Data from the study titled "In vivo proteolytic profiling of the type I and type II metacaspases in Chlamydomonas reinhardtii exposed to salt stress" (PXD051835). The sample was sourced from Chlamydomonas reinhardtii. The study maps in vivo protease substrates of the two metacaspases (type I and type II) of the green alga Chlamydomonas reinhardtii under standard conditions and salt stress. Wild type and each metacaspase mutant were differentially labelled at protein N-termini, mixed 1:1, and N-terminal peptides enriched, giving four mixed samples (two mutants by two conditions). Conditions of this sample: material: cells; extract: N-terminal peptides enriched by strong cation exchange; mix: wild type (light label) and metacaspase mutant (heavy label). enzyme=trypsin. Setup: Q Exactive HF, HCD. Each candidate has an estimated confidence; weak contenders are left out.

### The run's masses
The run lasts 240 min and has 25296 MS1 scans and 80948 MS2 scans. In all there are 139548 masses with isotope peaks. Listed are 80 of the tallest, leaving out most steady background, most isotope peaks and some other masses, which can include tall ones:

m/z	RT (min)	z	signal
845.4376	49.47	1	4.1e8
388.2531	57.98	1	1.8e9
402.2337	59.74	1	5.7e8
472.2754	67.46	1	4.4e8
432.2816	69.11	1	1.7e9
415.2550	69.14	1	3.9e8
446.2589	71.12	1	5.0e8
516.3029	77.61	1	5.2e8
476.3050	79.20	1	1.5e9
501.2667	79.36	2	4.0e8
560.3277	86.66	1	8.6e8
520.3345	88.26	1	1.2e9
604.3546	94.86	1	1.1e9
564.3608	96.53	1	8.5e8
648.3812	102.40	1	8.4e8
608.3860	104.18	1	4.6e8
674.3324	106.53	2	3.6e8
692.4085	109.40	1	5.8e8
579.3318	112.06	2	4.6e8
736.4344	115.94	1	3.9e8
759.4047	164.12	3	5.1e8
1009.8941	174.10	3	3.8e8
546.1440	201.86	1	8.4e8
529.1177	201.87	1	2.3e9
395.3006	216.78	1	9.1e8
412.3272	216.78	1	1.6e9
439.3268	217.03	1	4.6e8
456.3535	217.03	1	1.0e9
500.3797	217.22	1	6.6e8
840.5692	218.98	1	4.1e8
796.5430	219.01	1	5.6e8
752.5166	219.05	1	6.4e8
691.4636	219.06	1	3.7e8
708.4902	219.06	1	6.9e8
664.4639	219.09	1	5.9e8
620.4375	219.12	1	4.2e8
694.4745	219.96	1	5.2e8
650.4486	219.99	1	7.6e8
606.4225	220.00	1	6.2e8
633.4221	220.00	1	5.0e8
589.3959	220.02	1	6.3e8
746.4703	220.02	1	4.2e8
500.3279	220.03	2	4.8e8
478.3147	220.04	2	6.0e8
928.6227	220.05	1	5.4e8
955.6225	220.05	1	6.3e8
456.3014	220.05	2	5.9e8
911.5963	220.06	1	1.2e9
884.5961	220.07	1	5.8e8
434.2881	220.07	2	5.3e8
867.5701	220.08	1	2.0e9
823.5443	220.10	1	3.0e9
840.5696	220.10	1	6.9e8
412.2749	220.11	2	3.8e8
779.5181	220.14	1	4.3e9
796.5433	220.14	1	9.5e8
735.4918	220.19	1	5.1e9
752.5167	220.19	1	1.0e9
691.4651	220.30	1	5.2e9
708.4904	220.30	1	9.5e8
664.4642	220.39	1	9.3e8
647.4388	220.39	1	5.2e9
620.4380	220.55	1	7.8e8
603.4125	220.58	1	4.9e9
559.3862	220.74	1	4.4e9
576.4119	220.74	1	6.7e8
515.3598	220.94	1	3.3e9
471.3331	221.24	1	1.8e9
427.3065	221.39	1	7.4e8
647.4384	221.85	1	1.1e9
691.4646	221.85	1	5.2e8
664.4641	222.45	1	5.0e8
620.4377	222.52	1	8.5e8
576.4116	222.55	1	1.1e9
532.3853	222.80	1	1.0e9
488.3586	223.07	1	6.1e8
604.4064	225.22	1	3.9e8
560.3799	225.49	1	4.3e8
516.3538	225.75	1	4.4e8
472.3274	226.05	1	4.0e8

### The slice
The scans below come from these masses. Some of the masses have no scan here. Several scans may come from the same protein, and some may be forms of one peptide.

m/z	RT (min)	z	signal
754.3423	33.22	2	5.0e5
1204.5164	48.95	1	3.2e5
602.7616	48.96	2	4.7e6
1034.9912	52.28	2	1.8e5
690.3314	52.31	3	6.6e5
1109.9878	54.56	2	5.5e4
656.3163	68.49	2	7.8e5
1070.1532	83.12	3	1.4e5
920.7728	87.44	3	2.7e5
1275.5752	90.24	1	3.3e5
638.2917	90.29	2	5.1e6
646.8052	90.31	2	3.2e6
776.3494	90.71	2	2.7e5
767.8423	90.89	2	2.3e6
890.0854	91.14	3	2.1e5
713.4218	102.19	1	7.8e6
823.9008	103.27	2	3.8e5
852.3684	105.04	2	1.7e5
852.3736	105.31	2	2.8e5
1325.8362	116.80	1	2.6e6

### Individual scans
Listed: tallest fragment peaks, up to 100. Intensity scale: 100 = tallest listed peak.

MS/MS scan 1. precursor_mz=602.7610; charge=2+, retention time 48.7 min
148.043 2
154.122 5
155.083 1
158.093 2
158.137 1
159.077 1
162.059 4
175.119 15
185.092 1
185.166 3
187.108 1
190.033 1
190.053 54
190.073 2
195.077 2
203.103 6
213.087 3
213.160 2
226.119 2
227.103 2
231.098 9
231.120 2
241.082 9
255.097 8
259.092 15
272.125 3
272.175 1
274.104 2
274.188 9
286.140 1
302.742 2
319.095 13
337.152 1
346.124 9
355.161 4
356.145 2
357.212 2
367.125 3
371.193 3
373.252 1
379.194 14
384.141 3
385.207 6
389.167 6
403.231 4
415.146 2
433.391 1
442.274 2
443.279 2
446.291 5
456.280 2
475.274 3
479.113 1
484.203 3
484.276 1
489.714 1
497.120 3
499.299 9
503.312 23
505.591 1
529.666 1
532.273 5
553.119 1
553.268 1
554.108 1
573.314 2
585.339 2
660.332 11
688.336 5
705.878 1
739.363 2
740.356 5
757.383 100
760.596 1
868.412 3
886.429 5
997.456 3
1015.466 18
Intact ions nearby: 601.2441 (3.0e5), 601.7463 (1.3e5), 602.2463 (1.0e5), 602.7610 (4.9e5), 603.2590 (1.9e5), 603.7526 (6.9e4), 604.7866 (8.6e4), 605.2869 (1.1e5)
Explained peaks: 175.119 = y(1) | 274.188 = y(2) | 403.231 = y(3) | 532.273 = y(4) | 660.332 = y(6) | 757.383 = y(7) | 379.194 = y(7) 2+ | 886.429 = y(8) | 1015.466 = y(9) | 190.053 = b(1) | 319.095 = b(2) | 158.093 = y(1)-NH3 | 739.363 = y(7)-H2O | 740.356 = y(7)-NH3 | 868.412 = y(8)-H2O | 997.456 = y(9)-H2O | 255.097 = b(2)-CH4SO | 384.141 = b(3)-CH4SO | 162.059 = a(1) | 155.083 = PG internal | 226.119 = PGA internal | 227.103 = EP internal | 231.098 = EE-CO internal | 241.082 = EE-H2O internal | 259.092 = EE internal | 355.161 = EPGA internal | 356.145 = EEP internal | 484.203 = PGAEE internal
Top hit: [Acetyl]-M[Oxidation]EEPGAEEVR
Certainty: high

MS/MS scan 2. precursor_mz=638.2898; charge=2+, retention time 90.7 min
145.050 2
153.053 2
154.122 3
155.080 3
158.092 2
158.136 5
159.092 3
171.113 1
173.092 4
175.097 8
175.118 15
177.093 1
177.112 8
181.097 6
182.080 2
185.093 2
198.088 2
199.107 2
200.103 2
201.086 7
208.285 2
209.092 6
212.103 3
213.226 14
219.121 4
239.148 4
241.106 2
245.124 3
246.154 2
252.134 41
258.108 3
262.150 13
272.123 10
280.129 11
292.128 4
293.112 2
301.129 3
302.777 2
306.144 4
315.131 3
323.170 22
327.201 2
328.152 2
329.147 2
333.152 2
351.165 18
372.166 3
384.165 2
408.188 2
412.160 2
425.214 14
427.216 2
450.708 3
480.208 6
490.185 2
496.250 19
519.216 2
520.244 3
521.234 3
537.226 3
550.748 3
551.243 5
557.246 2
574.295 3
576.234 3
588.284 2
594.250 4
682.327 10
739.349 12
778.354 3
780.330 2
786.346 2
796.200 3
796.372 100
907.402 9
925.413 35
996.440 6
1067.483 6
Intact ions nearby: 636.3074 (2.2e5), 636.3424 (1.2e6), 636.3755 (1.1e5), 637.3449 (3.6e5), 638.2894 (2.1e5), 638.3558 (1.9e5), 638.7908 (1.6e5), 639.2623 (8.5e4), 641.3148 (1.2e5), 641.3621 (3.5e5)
Explained peaks: 175.118 = y(1) | 262.150 = y(2) | 425.214 = y(3) | 496.250 = y(4) | 682.327 = y(5) | 739.349 = y(6) | 796.372 = y(7) | 925.413 = y(8) | 1067.483 = y(10) | 209.092 = b(2) | 280.129 = b(3) | 351.165 = b(4) | 480.208 = b(5) | 537.226 = b(6) | 594.250 = b(7) | 780.330 = b(8) | 158.092 = y(1)-NH3 | 245.124 = y(2)-NH3 | 408.188 = y(3)-NH3 | 778.354 = y(7)-H2O | 907.402 = y(8)-H2O | 333.152 = b(4)-H2O | 519.216 = b(6)-H2O | 576.234 = b(7)-H2O | 181.097 = a(2) | 252.134 = a(3) | 323.170 = a(4) | 173.092 = AE-CO internal | 201.086 = AE internal | 258.108 = AEG internal | 272.123 = AAE internal | 301.129 = GGW internal | 315.131 = AEGG internal | 329.147 = AAEG internal | 372.166 = GGWA internal | 159.092 = imm(W)
Top hit: [Gln->pyro-Glu]-QPAAEGGWAYSR
Certainty: high

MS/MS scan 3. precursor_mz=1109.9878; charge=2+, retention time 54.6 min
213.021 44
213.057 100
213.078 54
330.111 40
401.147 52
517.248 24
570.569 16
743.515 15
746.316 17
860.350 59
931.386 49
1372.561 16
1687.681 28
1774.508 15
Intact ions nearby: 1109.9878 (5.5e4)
Explained peaks: 517.248 = y(7) | 746.316 = y(10) | 860.350 = y(12) | 931.386 = y(13) | 1372.561 = y(20) | 1687.681 = y(25) | 330.111 = b(3)-NH3 | 401.147 = b(4)-NH3
Top hit: QM[Oxidation]AALGSGGGGGGGGGVAGGGGDGGGGGGR via the M+1 peak
Certainty: low
Competing matches: Q[Deamidated]M[Oxidation]AALGSGGGGGGGGGVAGGGGDGGGGGGR - very low

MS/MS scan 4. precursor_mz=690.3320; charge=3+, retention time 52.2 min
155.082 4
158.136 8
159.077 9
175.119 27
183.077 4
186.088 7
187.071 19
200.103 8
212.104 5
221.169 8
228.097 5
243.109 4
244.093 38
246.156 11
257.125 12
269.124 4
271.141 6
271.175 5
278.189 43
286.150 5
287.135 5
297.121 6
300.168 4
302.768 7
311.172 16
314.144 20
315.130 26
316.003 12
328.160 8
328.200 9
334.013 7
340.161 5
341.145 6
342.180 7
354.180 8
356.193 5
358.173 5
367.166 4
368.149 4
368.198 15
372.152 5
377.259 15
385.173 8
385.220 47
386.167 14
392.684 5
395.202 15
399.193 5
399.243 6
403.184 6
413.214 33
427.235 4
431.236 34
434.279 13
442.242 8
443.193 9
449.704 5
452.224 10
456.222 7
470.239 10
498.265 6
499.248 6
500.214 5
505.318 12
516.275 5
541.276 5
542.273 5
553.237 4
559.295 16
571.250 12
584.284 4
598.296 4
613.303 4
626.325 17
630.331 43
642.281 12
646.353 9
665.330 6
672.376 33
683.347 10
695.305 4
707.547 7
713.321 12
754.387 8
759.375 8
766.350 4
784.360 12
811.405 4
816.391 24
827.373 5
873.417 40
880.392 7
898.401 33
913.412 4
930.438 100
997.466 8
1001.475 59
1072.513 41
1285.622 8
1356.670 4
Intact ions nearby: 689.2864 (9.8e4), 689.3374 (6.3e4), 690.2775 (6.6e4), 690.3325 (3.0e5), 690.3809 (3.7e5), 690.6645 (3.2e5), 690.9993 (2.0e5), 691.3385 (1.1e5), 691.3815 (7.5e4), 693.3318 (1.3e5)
Explained peaks: 175.119 = y(1) | 246.156 = y(2) | 431.236 = y(4) | 559.295 = y(5) | 630.331 = y(6) | 759.375 = y(7) | 816.391 = y(8) | 873.417 = y(9) | 930.438 = y(10) | 1001.475 = y(11) | 1072.513 = y(12) | 1285.622 = y(15) | 1356.670 = y(16) | 187.071 = b(2) | 244.093 = b(3) | 315.130 = b(4) | 386.167 = b(5) | 443.193 = b(6) | 500.214 = b(7) | 571.250 = b(8) | 642.281 = b(9) | 713.321 = b(10) | 784.360 = b(11) | 898.401 = b(13) | 997.466 = b(14) | 542.273 = y(5)-NH3 | 613.303 = y(6)-NH3 | 913.412 = y(10)-NH3 | 297.121 = b(4)-H2O | 553.237 = b(8)-H2O | 695.305 = b(10)-H2O | 766.350 = b(11)-H2O | 880.392 = b(13)-H2O | 159.077 = a(2) | 287.135 = a(4) | 358.173 = a(5) | 186.088 = QG internal | 200.103 = AQ internal | 243.109 = AGGG internal | 257.125 = AQG internal | 271.141 = AGAA internal | 314.144 = QGQ internal
Top hit: DAGAAGGAAAAGGVAAGGGEAQGQAR
Certainty: high

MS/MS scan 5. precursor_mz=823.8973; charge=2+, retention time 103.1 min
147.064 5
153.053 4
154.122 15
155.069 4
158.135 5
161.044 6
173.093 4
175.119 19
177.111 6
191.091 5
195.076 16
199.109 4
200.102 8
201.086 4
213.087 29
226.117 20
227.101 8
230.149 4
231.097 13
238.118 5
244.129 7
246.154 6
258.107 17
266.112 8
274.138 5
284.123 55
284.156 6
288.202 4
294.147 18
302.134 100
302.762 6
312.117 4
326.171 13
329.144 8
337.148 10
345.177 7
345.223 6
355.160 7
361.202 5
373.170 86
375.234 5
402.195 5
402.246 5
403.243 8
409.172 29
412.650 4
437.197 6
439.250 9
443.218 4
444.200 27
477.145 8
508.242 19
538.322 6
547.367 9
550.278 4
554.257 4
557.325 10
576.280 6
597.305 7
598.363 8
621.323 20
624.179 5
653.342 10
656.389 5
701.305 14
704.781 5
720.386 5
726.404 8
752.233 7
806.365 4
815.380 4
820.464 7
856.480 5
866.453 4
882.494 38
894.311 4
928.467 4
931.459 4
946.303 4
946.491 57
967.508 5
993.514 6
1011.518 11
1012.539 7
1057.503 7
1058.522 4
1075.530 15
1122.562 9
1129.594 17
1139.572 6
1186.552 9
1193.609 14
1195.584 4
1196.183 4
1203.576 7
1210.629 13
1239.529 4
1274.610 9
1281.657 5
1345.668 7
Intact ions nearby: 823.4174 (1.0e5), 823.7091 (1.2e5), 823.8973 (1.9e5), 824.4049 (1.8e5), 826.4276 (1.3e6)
Explained peaks: 294.147 = y(2) | 409.172 = y(3) | 508.242 = y(4) | 621.323 = y(5) | 720.386 = y(6) | 946.491 = y(8) | 1075.530 = y(9) | 1203.576 = y(10) | 1274.610 = y(11) | 1345.668 = y(12) | 231.097 = b(2) | 302.134 = b(3) | 373.170 = b(4) | 444.200 = b(5) | 701.305 = b(7) | 1139.572 = b(11) | 230.149 = y(2)-CH4SO | 557.325 = y(5)-CH4SO | 882.494 = y(8)-CH4SO | 928.467 = y(8)-H2O | 1057.503 = y(9)-H2O | 1058.522 = y(9)-NH3 | 1186.552 = y(10)-NH3 | 1210.629 = y(11)-CH4SO | 1281.657 = y(12)-CH4SO | 213.087 = b(2)-H2O | 284.123 = b(3)-H2O | 355.160 = b(4)-H2O | 554.257 = b(6)-H2O | 274.138 = a(3) | 345.177 = a(4) | 815.380 = precursor-NH3 2+ | 173.093 = TA internal | 199.109 = EP-CO internal | 200.102 = AQ internal | 226.117 = TAA-H2O internal | 227.101 = EP internal | 244.129 = TAA internal | 258.107 = QE internal | 326.171 = PEV internal | 329.144 = AQE internal | 439.250 = PEVL internal | 538.322 = PEVLV internal
Top hit: [Acetyl]-STAAAQEPEVLVDM[Oxidation]K
Certainty: high

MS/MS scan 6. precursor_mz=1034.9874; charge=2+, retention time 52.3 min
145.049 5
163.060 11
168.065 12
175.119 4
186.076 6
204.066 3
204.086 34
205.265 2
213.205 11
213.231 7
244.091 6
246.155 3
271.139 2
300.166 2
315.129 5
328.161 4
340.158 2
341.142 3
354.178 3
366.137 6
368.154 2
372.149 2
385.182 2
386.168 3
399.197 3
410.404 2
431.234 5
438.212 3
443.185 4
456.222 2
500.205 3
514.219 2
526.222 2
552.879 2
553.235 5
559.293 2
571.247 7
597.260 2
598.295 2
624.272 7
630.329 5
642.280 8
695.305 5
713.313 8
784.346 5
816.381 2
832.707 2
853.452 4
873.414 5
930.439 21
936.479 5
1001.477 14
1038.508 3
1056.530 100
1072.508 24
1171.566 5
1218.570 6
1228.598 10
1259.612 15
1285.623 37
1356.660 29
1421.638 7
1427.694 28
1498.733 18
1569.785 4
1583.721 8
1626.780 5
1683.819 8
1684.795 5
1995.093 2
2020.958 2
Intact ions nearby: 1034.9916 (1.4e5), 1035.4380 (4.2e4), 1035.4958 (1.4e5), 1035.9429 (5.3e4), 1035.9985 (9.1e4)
Same neutral mass as scan 4, in a different charge state and at about the same time. The peaks in common include scan 4's y(6), y(8), y(9), y(10), y(11), y(12), y(15) and y(16).
Explained peaks: 175.119 = y(1) | 246.155 = y(2) | 431.234 = y(4) | 559.293 = y(5) | 630.329 = y(6) | 816.381 = y(8) | 873.414 = y(9) | 930.439 = y(10) | 1001.477 = y(11) | 1072.508 = y(12) | 1171.566 = y(13) | 1228.598 = y(14) | 1285.623 = y(15) | 1356.660 = y(16) | 1427.694 = y(17) | 1498.733 = y(18) | 1569.785 = y(19) | 1626.780 = y(20) | 1683.819 = y(21) | 244.091 = b(3) | 315.129 = b(4) | 386.168 = b(5) | 443.185 = b(6) | 500.205 = b(7) | 571.247 = b(8) | 642.280 = b(9) | 713.313 = b(10) | 784.346 = b(11) | 368.154 = b(5)-H2O | 553.235 = b(8)-H2O | 624.272 = b(9)-H2O | 695.305 = b(10)-H2O | 1421.638 = b(20)-H2O | 271.139 = AGAA internal | 385.182 = AQGQ internal
Top hit: DAGAAGGAAAAGGVAAGGGEAQGQAR
Certainty: high

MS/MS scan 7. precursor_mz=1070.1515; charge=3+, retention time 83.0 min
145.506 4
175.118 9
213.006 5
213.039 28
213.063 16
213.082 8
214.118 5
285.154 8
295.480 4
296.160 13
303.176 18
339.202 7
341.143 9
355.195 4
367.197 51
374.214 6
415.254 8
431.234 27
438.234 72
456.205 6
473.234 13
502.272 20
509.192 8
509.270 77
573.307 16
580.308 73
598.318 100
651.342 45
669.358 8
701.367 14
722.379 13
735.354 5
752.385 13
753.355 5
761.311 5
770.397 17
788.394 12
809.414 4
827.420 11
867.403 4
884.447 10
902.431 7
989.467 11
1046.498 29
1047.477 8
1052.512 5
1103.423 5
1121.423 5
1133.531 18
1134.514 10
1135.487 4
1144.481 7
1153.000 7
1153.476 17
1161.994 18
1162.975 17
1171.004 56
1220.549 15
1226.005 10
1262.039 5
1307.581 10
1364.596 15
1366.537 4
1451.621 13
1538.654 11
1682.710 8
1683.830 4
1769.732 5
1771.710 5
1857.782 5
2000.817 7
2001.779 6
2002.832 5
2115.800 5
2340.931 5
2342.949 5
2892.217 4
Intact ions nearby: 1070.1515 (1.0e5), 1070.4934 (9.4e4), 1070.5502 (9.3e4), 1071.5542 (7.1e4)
Explained peaks: 175.118 = y(1) | 303.176 = y(3) | 374.214 = y(4) | 431.234 = y(5) | 502.272 = y(6) | 573.307 = y(7) | 701.367 = y(9) | 788.394 = y(10) | 902.431 = y(11) | 989.467 = y(12) | 1046.498 = y(13) | 1133.531 = y(14) | 1220.549 = y(15) | 1307.581 = y(16) | 1364.596 = y(17) | 1451.621 = y(18) | 1538.654 = y(19) | 1682.710 = y(21) | 1769.732 = y(22) | 2000.817 = y(25) | 2340.931 = y(28) | 1171.004 = y(28) 2+ | 598.318 = b(7) | 669.358 = b(8) | 770.397 = y(10)-H2O | 884.447 = y(11)-H2O | 761.311 = y(19)-NH3 2+ | 1161.994 = y(28)-H2O 2+ | 1226.005 = y(29)-H2O 2+ | 1262.039 = y(30)-NH3 2+ | 296.160 = b(3)-H2O | 367.197 = b(4)-H2O | 438.234 = b(5)-H2O | 509.270 = b(6)-H2O | 580.308 = b(7)-H2O | 651.342 = b(8)-H2O | 722.379 = b(9)-H2O | 214.118 = AAA internal | 285.154 = AAAA internal | 341.143 = PQD internal
Top hit: Q[Deamidated]LAAAAAAAQPQDGSSSGSSSGSSSGSNSGAAAGAGAR
Certainty: fairly high

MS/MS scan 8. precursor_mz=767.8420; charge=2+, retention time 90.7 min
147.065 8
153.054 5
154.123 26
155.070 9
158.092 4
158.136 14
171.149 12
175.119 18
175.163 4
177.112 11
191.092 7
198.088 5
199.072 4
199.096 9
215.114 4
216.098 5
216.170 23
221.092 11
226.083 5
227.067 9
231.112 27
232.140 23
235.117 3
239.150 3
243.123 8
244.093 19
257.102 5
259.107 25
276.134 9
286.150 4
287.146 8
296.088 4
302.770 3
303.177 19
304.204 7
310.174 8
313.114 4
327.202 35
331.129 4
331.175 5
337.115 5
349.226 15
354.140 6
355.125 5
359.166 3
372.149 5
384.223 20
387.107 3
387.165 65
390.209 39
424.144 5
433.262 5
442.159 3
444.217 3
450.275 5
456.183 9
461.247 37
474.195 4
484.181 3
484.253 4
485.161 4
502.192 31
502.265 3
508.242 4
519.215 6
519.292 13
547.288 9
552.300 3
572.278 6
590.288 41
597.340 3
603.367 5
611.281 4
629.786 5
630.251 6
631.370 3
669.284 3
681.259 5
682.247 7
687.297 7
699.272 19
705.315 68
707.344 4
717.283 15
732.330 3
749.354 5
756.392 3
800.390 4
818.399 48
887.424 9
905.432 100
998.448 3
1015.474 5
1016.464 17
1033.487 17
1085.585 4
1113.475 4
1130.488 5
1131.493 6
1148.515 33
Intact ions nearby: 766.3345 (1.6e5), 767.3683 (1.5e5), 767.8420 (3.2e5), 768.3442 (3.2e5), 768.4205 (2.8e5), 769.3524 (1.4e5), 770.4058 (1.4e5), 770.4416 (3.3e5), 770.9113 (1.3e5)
Explained peaks: 175.119 = y(1) | 232.140 = y(2) | 303.177 = y(3) | 390.209 = y(4) | 461.247 = y(5) | 590.288 = y(6) | 705.315 = y(7) | 818.399 = y(8) | 905.432 = y(9) | 1033.487 = y(10) | 1148.515 = y(11) | 259.107 = b(2) | 387.165 = b(3) | 502.192 = b(4) | 630.251 = b(5) | 717.283 = b(6) | 158.092 = y(1)-NH3 | 215.114 = y(2)-NH3 | 286.150 = y(3)-NH3 | 444.217 = y(5)-NH3 | 572.278 = y(6)-H2O | 687.297 = y(7)-H2O | 800.390 = y(8)-H2O | 887.424 = y(9)-H2O | 1015.474 = y(10)-H2O | 1016.464 = y(10)-NH3 | 508.242 = y(10)-H2O 2+ | 1131.493 = y(11)-NH3 | 629.786 = y(12)-H2O 2+ | 484.181 = b(4)-H2O | 485.161 = b(4)-NH3 | 699.272 = b(6)-H2O | 231.112 = a(2) | 474.195 = a(4) | 198.088 = QS-H2O internal | 216.098 = QS internal | 244.093 = QD internal | 276.134 = FQ internal | 372.149 = QDQ internal | 519.215 = FQDQ internal
Top hit: [Gln->pyro-Glu]-QFQDQSLDEASAGR
Certainty: high

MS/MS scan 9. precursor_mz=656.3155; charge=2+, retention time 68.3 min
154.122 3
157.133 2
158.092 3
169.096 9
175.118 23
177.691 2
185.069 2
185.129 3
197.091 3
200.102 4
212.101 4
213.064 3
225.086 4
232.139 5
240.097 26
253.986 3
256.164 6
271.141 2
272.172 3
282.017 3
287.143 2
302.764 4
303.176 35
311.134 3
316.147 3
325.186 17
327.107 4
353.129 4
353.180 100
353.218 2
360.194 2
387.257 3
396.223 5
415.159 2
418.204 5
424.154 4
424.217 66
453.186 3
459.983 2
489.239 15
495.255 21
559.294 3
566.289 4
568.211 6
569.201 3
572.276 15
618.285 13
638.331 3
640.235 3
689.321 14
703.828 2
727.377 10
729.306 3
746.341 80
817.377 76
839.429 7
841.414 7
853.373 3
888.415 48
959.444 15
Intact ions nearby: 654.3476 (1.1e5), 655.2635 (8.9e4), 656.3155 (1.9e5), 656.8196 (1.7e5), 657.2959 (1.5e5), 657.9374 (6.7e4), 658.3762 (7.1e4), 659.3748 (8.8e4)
Explained peaks: 175.118 = y(1) | 232.139 = y(2) | 303.176 = y(3) | 418.204 = y(4) | 489.239 = y(5) | 618.285 = y(6) | 689.321 = y(7) | 746.341 = y(8) | 817.377 = y(9) | 888.415 = y(10) | 959.444 = y(11) | 240.097 = b(2) | 353.180 = b(3) | 424.217 = b(4) | 495.255 = b(5) | 566.289 = b(6) | 158.092 = y(1)-NH3 | 729.306 = y(8)-NH3 | 212.101 = a(2) | 325.186 = a(3) | 396.223 = a(4) | 157.133 = LA-CO internal | 185.129 = LA internal | 200.102 = AAG internal | 256.164 = LAA internal | 271.141 = AAAG internal
Top hit: [Gln->pyro-Glu]-QQLAAAGAEADAGR
Certainty: high

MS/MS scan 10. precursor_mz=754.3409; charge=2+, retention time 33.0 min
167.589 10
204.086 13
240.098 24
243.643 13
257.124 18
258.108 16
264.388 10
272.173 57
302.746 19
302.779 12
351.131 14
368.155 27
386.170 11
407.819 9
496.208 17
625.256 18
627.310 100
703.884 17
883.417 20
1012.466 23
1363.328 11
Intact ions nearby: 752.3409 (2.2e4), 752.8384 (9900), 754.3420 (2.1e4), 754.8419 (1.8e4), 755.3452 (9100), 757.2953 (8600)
Explained peaks: 272.173 = y(2) | 627.310 = y(5) | 883.417 = y(7) | 1012.466 = y(8) | 240.098 = b(2) | 368.155 = b(3) | 496.208 = b(4) | 625.256 = b(5) | 351.131 = b(3)-NH3 | 257.124 = QQ internal | 258.108 = QE internal
Top hit: [Gln->pyro-Glu]-QQQQEQQPEEPR
Certainty: high

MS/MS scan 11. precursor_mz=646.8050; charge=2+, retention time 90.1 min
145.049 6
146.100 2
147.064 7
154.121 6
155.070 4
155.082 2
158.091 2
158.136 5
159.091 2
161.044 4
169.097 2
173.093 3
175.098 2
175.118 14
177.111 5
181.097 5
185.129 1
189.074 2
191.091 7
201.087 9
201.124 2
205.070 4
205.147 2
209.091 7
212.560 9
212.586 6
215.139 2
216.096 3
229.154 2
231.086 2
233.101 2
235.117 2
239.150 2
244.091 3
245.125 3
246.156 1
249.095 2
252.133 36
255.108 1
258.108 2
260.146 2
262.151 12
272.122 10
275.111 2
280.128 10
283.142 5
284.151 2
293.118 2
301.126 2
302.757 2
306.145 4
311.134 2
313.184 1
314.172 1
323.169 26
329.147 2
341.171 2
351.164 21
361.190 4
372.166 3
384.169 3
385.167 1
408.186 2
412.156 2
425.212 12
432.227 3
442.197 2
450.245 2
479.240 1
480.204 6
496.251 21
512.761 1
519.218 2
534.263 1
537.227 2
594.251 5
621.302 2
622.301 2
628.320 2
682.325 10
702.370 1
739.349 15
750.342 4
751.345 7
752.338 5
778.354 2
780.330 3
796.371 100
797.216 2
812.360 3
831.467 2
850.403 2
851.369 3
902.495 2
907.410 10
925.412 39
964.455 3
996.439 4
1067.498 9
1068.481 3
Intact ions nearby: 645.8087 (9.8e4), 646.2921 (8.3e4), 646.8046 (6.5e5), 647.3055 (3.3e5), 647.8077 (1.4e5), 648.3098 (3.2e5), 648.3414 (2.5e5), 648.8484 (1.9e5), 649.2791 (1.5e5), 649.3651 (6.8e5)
Compared with scan 2, the neutral mass is about 17.03 Da heavier. Recurring here: that scan's y(2), y(3), y(4), y(5), y(6), y(7), y(8) and y(10).
Explained peaks: 175.118 = y(1) | 262.151 = y(2) | 425.212 = y(3) | 496.251 = y(4) | 682.325 = y(5) | 739.349 = y(6) | 796.371 = y(7) | 925.412 = y(8) | 996.439 = y(9) | 1067.498 = y(10) | 158.091 = y(1)-NH3 | 245.125 = y(2)-NH3 | 408.186 = y(3)-NH3 | 778.354 = y(7)-H2O | 907.410 = y(8)-H2O | 209.091 = b(2)-NH3 | 280.128 = b(3)-NH3 | 351.164 = b(4)-NH3 | 480.204 = b(5)-NH3 | 537.227 = b(6)-NH3 | 594.251 = b(7)-NH3 | 780.330 = b(8)-NH3 | 851.369 = b(9)-NH3 | 169.097 = PA internal | 173.093 = AE-CO internal | 201.087 = AE internal | 244.091 = EGG internal | 258.108 = AEG internal | 272.122 = AAE internal | 301.126 = GGW internal | 329.147 = AAEG internal | 372.166 = GGWA internal | 159.091 = imm(W)
Top hit: QPAAEGGWAYSR
Certainty: high

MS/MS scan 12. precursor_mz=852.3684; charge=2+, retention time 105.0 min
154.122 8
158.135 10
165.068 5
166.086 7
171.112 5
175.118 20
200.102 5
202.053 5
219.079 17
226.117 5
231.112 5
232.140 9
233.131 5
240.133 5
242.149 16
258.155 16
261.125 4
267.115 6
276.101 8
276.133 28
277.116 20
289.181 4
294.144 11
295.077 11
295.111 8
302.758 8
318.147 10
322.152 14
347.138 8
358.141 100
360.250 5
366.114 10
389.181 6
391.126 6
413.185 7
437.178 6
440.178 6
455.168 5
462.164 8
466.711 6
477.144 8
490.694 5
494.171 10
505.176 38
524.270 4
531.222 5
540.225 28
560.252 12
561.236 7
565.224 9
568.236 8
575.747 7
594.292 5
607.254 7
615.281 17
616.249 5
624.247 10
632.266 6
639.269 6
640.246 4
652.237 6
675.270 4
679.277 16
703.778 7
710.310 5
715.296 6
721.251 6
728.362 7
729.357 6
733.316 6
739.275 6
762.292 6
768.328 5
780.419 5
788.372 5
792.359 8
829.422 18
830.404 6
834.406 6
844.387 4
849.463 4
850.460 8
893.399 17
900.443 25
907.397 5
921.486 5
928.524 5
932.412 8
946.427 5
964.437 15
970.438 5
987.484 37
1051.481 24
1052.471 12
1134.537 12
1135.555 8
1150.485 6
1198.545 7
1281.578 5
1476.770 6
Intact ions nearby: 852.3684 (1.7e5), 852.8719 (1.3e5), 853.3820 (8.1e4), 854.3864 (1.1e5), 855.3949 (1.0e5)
Explained peaks: 175.118 = y(1) | 322.152 = y(2) | 437.178 = y(3) | 679.277 = y(5) | 792.359 = y(6) | 893.399 = y(7) | 964.437 = y(8) | 1051.481 = y(9) | 1198.545 = y(10) | 258.155 = y(2)-CH4SO | 615.281 = y(5)-CH4SO | 728.362 = y(6)-CH4SO | 900.443 = y(8)-CH4SO | 946.427 = y(8)-H2O | 987.484 = y(9)-CH4SO | 1134.537 = y(10)-CH4SO | 358.141 = b(3)-NH3 | 391.126 = QDM[Oxidation] internal
Top hit: QVM[Oxidation]MFSATLNQDM[Oxidation]R
Certainty: medium
Competing matches: QVMM[Oxidation]FSATLNQDM[Oxidation]R - very low

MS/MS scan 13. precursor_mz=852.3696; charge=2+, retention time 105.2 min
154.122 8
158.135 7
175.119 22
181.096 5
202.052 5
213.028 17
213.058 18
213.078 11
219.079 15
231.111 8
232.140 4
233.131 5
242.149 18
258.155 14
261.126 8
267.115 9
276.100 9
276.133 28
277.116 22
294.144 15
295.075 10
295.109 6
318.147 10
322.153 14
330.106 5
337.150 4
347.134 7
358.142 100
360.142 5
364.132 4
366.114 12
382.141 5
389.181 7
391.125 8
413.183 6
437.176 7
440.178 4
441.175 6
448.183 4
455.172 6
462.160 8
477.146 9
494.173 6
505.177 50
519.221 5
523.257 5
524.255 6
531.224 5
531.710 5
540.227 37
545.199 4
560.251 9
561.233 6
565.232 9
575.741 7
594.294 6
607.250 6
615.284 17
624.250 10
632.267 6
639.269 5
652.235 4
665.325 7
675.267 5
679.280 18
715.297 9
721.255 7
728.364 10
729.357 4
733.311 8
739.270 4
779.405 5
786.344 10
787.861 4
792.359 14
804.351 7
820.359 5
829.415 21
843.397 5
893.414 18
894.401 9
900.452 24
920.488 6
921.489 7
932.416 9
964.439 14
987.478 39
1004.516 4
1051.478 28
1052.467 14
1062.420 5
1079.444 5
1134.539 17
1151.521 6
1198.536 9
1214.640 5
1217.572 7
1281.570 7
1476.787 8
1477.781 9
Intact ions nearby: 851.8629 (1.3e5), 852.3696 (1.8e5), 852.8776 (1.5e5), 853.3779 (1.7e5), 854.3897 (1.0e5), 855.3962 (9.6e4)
Explained peaks: 175.119 = y(1) | 322.153 = y(2) | 437.176 = y(3) | 565.232 = y(4) | 679.280 = y(5) | 792.359 = y(6) | 893.414 = y(7) | 964.439 = y(8) | 1051.478 = y(9) | 1198.536 = y(10) | 258.155 = y(2)-CH4SO | 615.284 = y(5)-CH4SO | 728.364 = y(6)-CH4SO | 829.415 = y(7)-CH4SO | 900.452 = y(8)-CH4SO | 987.478 = y(9)-CH4SO | 1134.539 = y(10)-CH4SO | 358.142 = b(3)-NH3 | 894.401 = b(8)-H2O | 391.125 = QDM[Oxidation] internal
Top hit: QVM[Oxidation]MFSATLNQDM[Oxidation]R
Certainty: medium
Competing matches: QVMM[Oxidation]FSATLNQDM[Oxidation]R - very low

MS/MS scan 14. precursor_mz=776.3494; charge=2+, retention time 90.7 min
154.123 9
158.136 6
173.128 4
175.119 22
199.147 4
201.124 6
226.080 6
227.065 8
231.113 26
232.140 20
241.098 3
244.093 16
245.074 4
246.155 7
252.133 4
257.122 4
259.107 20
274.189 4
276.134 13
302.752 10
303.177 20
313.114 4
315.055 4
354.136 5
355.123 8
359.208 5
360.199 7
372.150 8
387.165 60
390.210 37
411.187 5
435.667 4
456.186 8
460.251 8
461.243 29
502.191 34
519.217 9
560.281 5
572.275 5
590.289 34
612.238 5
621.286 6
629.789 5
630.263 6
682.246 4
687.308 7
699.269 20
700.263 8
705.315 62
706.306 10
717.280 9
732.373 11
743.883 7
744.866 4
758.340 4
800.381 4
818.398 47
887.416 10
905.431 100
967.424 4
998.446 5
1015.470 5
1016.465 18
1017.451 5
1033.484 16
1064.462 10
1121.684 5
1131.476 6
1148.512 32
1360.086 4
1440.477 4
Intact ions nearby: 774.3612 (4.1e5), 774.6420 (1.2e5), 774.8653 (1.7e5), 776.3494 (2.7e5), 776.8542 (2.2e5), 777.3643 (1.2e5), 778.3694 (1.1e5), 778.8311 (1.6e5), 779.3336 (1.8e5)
Relative to scan 8, the neutral mass is about 17.01 Da heavier. Recurring here: scan 8's y(4), y(5), y(6), y(7), y(8), y(9), y(10) and y(11). Moved by the same mass: that scan's b(4) to 519.217.
Explained peaks: 175.119 = y(1) | 232.140 = y(2) | 303.177 = y(3) | 390.210 = y(4) | 461.243 = y(5) | 590.289 = y(6) | 705.315 = y(7) | 818.398 = y(8) | 905.431 = y(9) | 1033.484 = y(10) | 1148.512 = y(11) | 276.134 = b(2) | 519.217 = b(4) | 572.275 = y(6)-H2O | 687.308 = y(7)-H2O | 800.381 = y(8)-H2O | 887.416 = y(9)-H2O | 1015.470 = y(10)-H2O | 1016.465 = y(10)-NH3 | 1131.476 = y(11)-NH3 | 629.789 = y(12)-H2O 2+ | 259.107 = b(2)-NH3 | 387.165 = b(3)-NH3 | 502.191 = b(4)-NH3 | 717.280 = b(6)-NH3 | 173.128 = SL-CO internal | 201.124 = SL internal | 244.093 = QD internal | 372.150 = QDQ internal
Top hit: QFQDQSLDEASAGR
Certainty: high

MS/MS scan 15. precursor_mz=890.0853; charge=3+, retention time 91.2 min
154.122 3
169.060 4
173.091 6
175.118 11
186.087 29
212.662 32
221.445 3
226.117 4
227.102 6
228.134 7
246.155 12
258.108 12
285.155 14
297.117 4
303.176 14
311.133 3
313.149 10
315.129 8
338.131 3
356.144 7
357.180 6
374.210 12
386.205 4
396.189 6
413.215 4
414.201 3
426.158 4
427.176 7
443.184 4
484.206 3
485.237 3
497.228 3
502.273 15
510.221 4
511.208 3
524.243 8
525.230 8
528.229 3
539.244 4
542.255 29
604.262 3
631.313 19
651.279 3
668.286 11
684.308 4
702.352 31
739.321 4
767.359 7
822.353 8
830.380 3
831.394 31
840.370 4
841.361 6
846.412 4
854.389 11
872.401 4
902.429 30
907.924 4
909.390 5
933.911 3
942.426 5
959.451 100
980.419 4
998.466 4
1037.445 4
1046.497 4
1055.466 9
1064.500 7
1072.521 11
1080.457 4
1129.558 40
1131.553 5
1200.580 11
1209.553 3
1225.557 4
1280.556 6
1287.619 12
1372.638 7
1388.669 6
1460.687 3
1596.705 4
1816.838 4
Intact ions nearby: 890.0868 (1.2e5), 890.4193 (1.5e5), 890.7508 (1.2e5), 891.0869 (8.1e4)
Explained peaks: 175.118 = y(1) | 246.155 = y(2) | 303.176 = y(3) | 374.210 = y(4) | 502.273 = y(5) | 631.313 = y(6) | 702.352 = y(7) | 831.394 = y(8) | 902.429 = y(9) | 959.451 = y(10) | 1072.521 = y(11) | 1129.558 = y(12) | 1200.580 = y(13) | 1287.619 = y(14) | 1388.669 = y(15) | 907.924 = y(19) 2+ | 186.087 = b(2) | 285.155 = b(3) | 413.215 = b(4) | 542.255 = b(5) | 767.359 = b(7) | 854.389 = b(8) | 1280.556 = b(12) | 1596.705 = b(16) | 942.426 = y(10)-NH3 | 169.060 = b(2)-NH3 | 396.189 = b(4)-NH3 | 524.243 = b(5)-H2O | 525.230 = b(5)-NH3 | 173.091 = AT internal | 226.117 = PQ internal | 227.102 = EP internal | 228.134 = QV internal | 258.108 = QE internal | 313.149 = PQS internal | 338.131 = PEE-H2O internal | 356.144 = PEE internal | 485.237 = QVQE internal | 528.229 = PEEAT internal | 539.244 = PQSPE internal | 668.286 = PQSPEE internal
Top hit: GQVQEPQSPEEATSAGLGAEAEQAGAR
Certainty: high

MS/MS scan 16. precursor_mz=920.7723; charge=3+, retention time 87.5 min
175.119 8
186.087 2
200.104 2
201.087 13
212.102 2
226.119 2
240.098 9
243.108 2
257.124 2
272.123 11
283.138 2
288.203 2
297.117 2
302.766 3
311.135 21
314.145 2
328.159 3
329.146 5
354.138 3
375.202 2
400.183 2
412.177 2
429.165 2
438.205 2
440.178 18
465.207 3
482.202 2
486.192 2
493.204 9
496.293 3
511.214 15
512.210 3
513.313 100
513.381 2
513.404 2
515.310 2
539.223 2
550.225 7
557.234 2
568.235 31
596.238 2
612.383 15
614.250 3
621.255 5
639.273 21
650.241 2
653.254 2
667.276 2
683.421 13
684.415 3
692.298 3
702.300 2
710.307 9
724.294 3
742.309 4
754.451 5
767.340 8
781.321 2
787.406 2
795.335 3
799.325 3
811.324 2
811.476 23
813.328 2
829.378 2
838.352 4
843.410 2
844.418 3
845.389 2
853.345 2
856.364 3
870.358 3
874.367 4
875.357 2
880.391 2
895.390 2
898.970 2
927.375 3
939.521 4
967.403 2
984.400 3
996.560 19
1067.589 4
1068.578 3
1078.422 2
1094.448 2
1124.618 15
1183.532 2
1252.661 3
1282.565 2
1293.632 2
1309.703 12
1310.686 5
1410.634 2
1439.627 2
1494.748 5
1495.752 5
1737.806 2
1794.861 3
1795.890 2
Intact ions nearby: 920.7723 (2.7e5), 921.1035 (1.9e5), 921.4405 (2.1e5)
Explained peaks: 175.119 = y(1) | 288.203 = y(2) | 513.313 = y(4) | 612.383 = y(5) | 683.421 = y(6) | 754.451 = y(7) | 811.476 = y(8) | 939.521 = y(9) | 996.560 = y(10) | 1067.589 = y(11) | 1124.618 = y(12) | 1252.661 = y(13) | 1309.703 = y(14) | 1794.861 = y(20) | 240.098 = b(2) | 311.135 = b(3) | 440.178 = b(4) | 511.214 = b(5) | 568.235 = b(6) | 639.273 = b(7) | 710.307 = b(8) | 767.340 = b(9) | 895.390 = b(11) | 496.293 = y(4)-NH3 | 493.204 = b(5)-H2O | 550.225 = b(6)-H2O | 621.255 = b(7)-H2O | 692.298 = b(8)-H2O | 212.102 = a(2) | 283.138 = a(3) | 186.087 = GQ internal | 200.104 = QA internal | 201.087 = AE internal | 226.119 = PQ internal | 243.108 = GQG internal | 257.124 = QGA internal | 272.123 = AEA internal | 314.145 = QGQ internal | 328.159 = QGAA internal | 329.146 = QAE internal | 400.183 = QAEA internal
Top hit: [Gln->pyro-Glu]-QQAEAGAAGAGAGGGEGQGQGAGQGAAVPQLR
Certainty: high

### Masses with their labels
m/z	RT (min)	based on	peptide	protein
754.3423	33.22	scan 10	[Gln->pyro-Glu]-QQQQEQQPEEPR	Vacuolar protein sorting-associated protein 54 (A0A2K3E109)
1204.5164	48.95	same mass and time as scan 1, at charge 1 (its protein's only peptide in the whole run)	[Acetyl]-M[Oxidation]EEPGAEEVR	Intraflagellar transport protein component IFT52 (Q944U2) (rests on one peptide)
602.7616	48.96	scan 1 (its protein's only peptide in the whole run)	[Acetyl]-M[Oxidation]EEPGAEEVR	Intraflagellar transport protein component IFT52 (Q944U2) (rests on one peptide)
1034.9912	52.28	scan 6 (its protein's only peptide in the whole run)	DAGAAGGAAAAGGVAAGGGEAQGQAR	CRM domain-containing protein (A0A2K3CYN2) (rests on one peptide)
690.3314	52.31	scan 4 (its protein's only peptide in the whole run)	DAGAAGGAAAAGGVAAGGGEAQGQAR	CRM domain-containing protein (A0A2K3CYN2) (rests on one peptide)
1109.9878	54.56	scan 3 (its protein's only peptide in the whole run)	QM[Oxidation]AALGSGGGGGGGGGVAGGGGDGGGGGGR via the M+1 peak (only a guess)	Uncharacterized protein (A0A2K3D2V0), if the peptide is right (rests on one peptide)
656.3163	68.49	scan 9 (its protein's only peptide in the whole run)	[Gln->pyro-Glu]-QQLAAAGAEADAGR	Uncharacterized protein (A0A2K3D2V0) (rests on one peptide)
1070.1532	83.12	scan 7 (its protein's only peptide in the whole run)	Q[Deamidated]LAAAAAAAQPQDGSSSGSSSGSSSGSNSGAAAGAGAR	CRM domain-containing protein (A0A2K3CYN2) (rests on one peptide)
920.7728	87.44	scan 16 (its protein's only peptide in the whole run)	[Gln->pyro-Glu]-QQAEAGAAGAGAGGGEGQGQGAGQGAAVPQLR	Methyltransferase type 11 domain-containing protein (A0A2K3DW21) (rests on one peptide)
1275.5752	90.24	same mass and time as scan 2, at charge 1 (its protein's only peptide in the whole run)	[Gln->pyro-Glu]-QPAAEGGWAYSR	Uncharacterized protein (A0A2K3CST8) (rests on one peptide)
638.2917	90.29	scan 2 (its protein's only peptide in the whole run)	[Gln->pyro-Glu]-QPAAEGGWAYSR	Uncharacterized protein (A0A2K3CST8) (rests on one peptide)
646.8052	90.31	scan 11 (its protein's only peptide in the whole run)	QPAAEGGWAYSR	Uncharacterized protein (A0A2K3CST8) (rests on one peptide)
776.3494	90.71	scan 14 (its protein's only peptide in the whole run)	QFQDQSLDEASAGR	RSP1 (rests on one peptide)
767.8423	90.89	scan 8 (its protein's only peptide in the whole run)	[Gln->pyro-Glu]-QFQDQSLDEASAGR	RSP1 (rests on one peptide)
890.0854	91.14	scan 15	GQVQEPQSPEEATSAGLGAEAEQAGAR	Vacuolar protein sorting-associated protein 54 (A0A2K3E109)
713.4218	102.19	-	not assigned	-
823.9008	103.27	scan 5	[Acetyl]-STAAAQEPEVLVDM[Oxidation]K	3-hydroxyisobutyryl-CoA hydrolase (A8J8Y6)
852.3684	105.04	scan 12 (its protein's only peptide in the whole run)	QVM[Oxidation]MFSATLNQDM[Oxidation]R (site uncertain)	RNA helicase (A8JIJ1) (rests on one peptide)
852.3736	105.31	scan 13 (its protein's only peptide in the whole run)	QVM[Oxidation]MFSATLNQDM[Oxidation]R (site uncertain)	RNA helicase (A8JIJ1) (rests on one peptide)
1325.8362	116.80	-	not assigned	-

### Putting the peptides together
- Scans 4, 6 and 7: 2 peptides of CRM domain-containing protein (CHLRE_14g630301v5, A0A2K3CYN2). These scans cover residues 293-318 and 390-427 of its 1100 residues.
- Scans 10 and 15: 2 peptides of Vacuolar protein sorting-associated protein 54 (CHLRE_02g087551v5, A0A2K3E109). These scans cover residues 1875-1901 and 1973-1984 of its 2212 residues.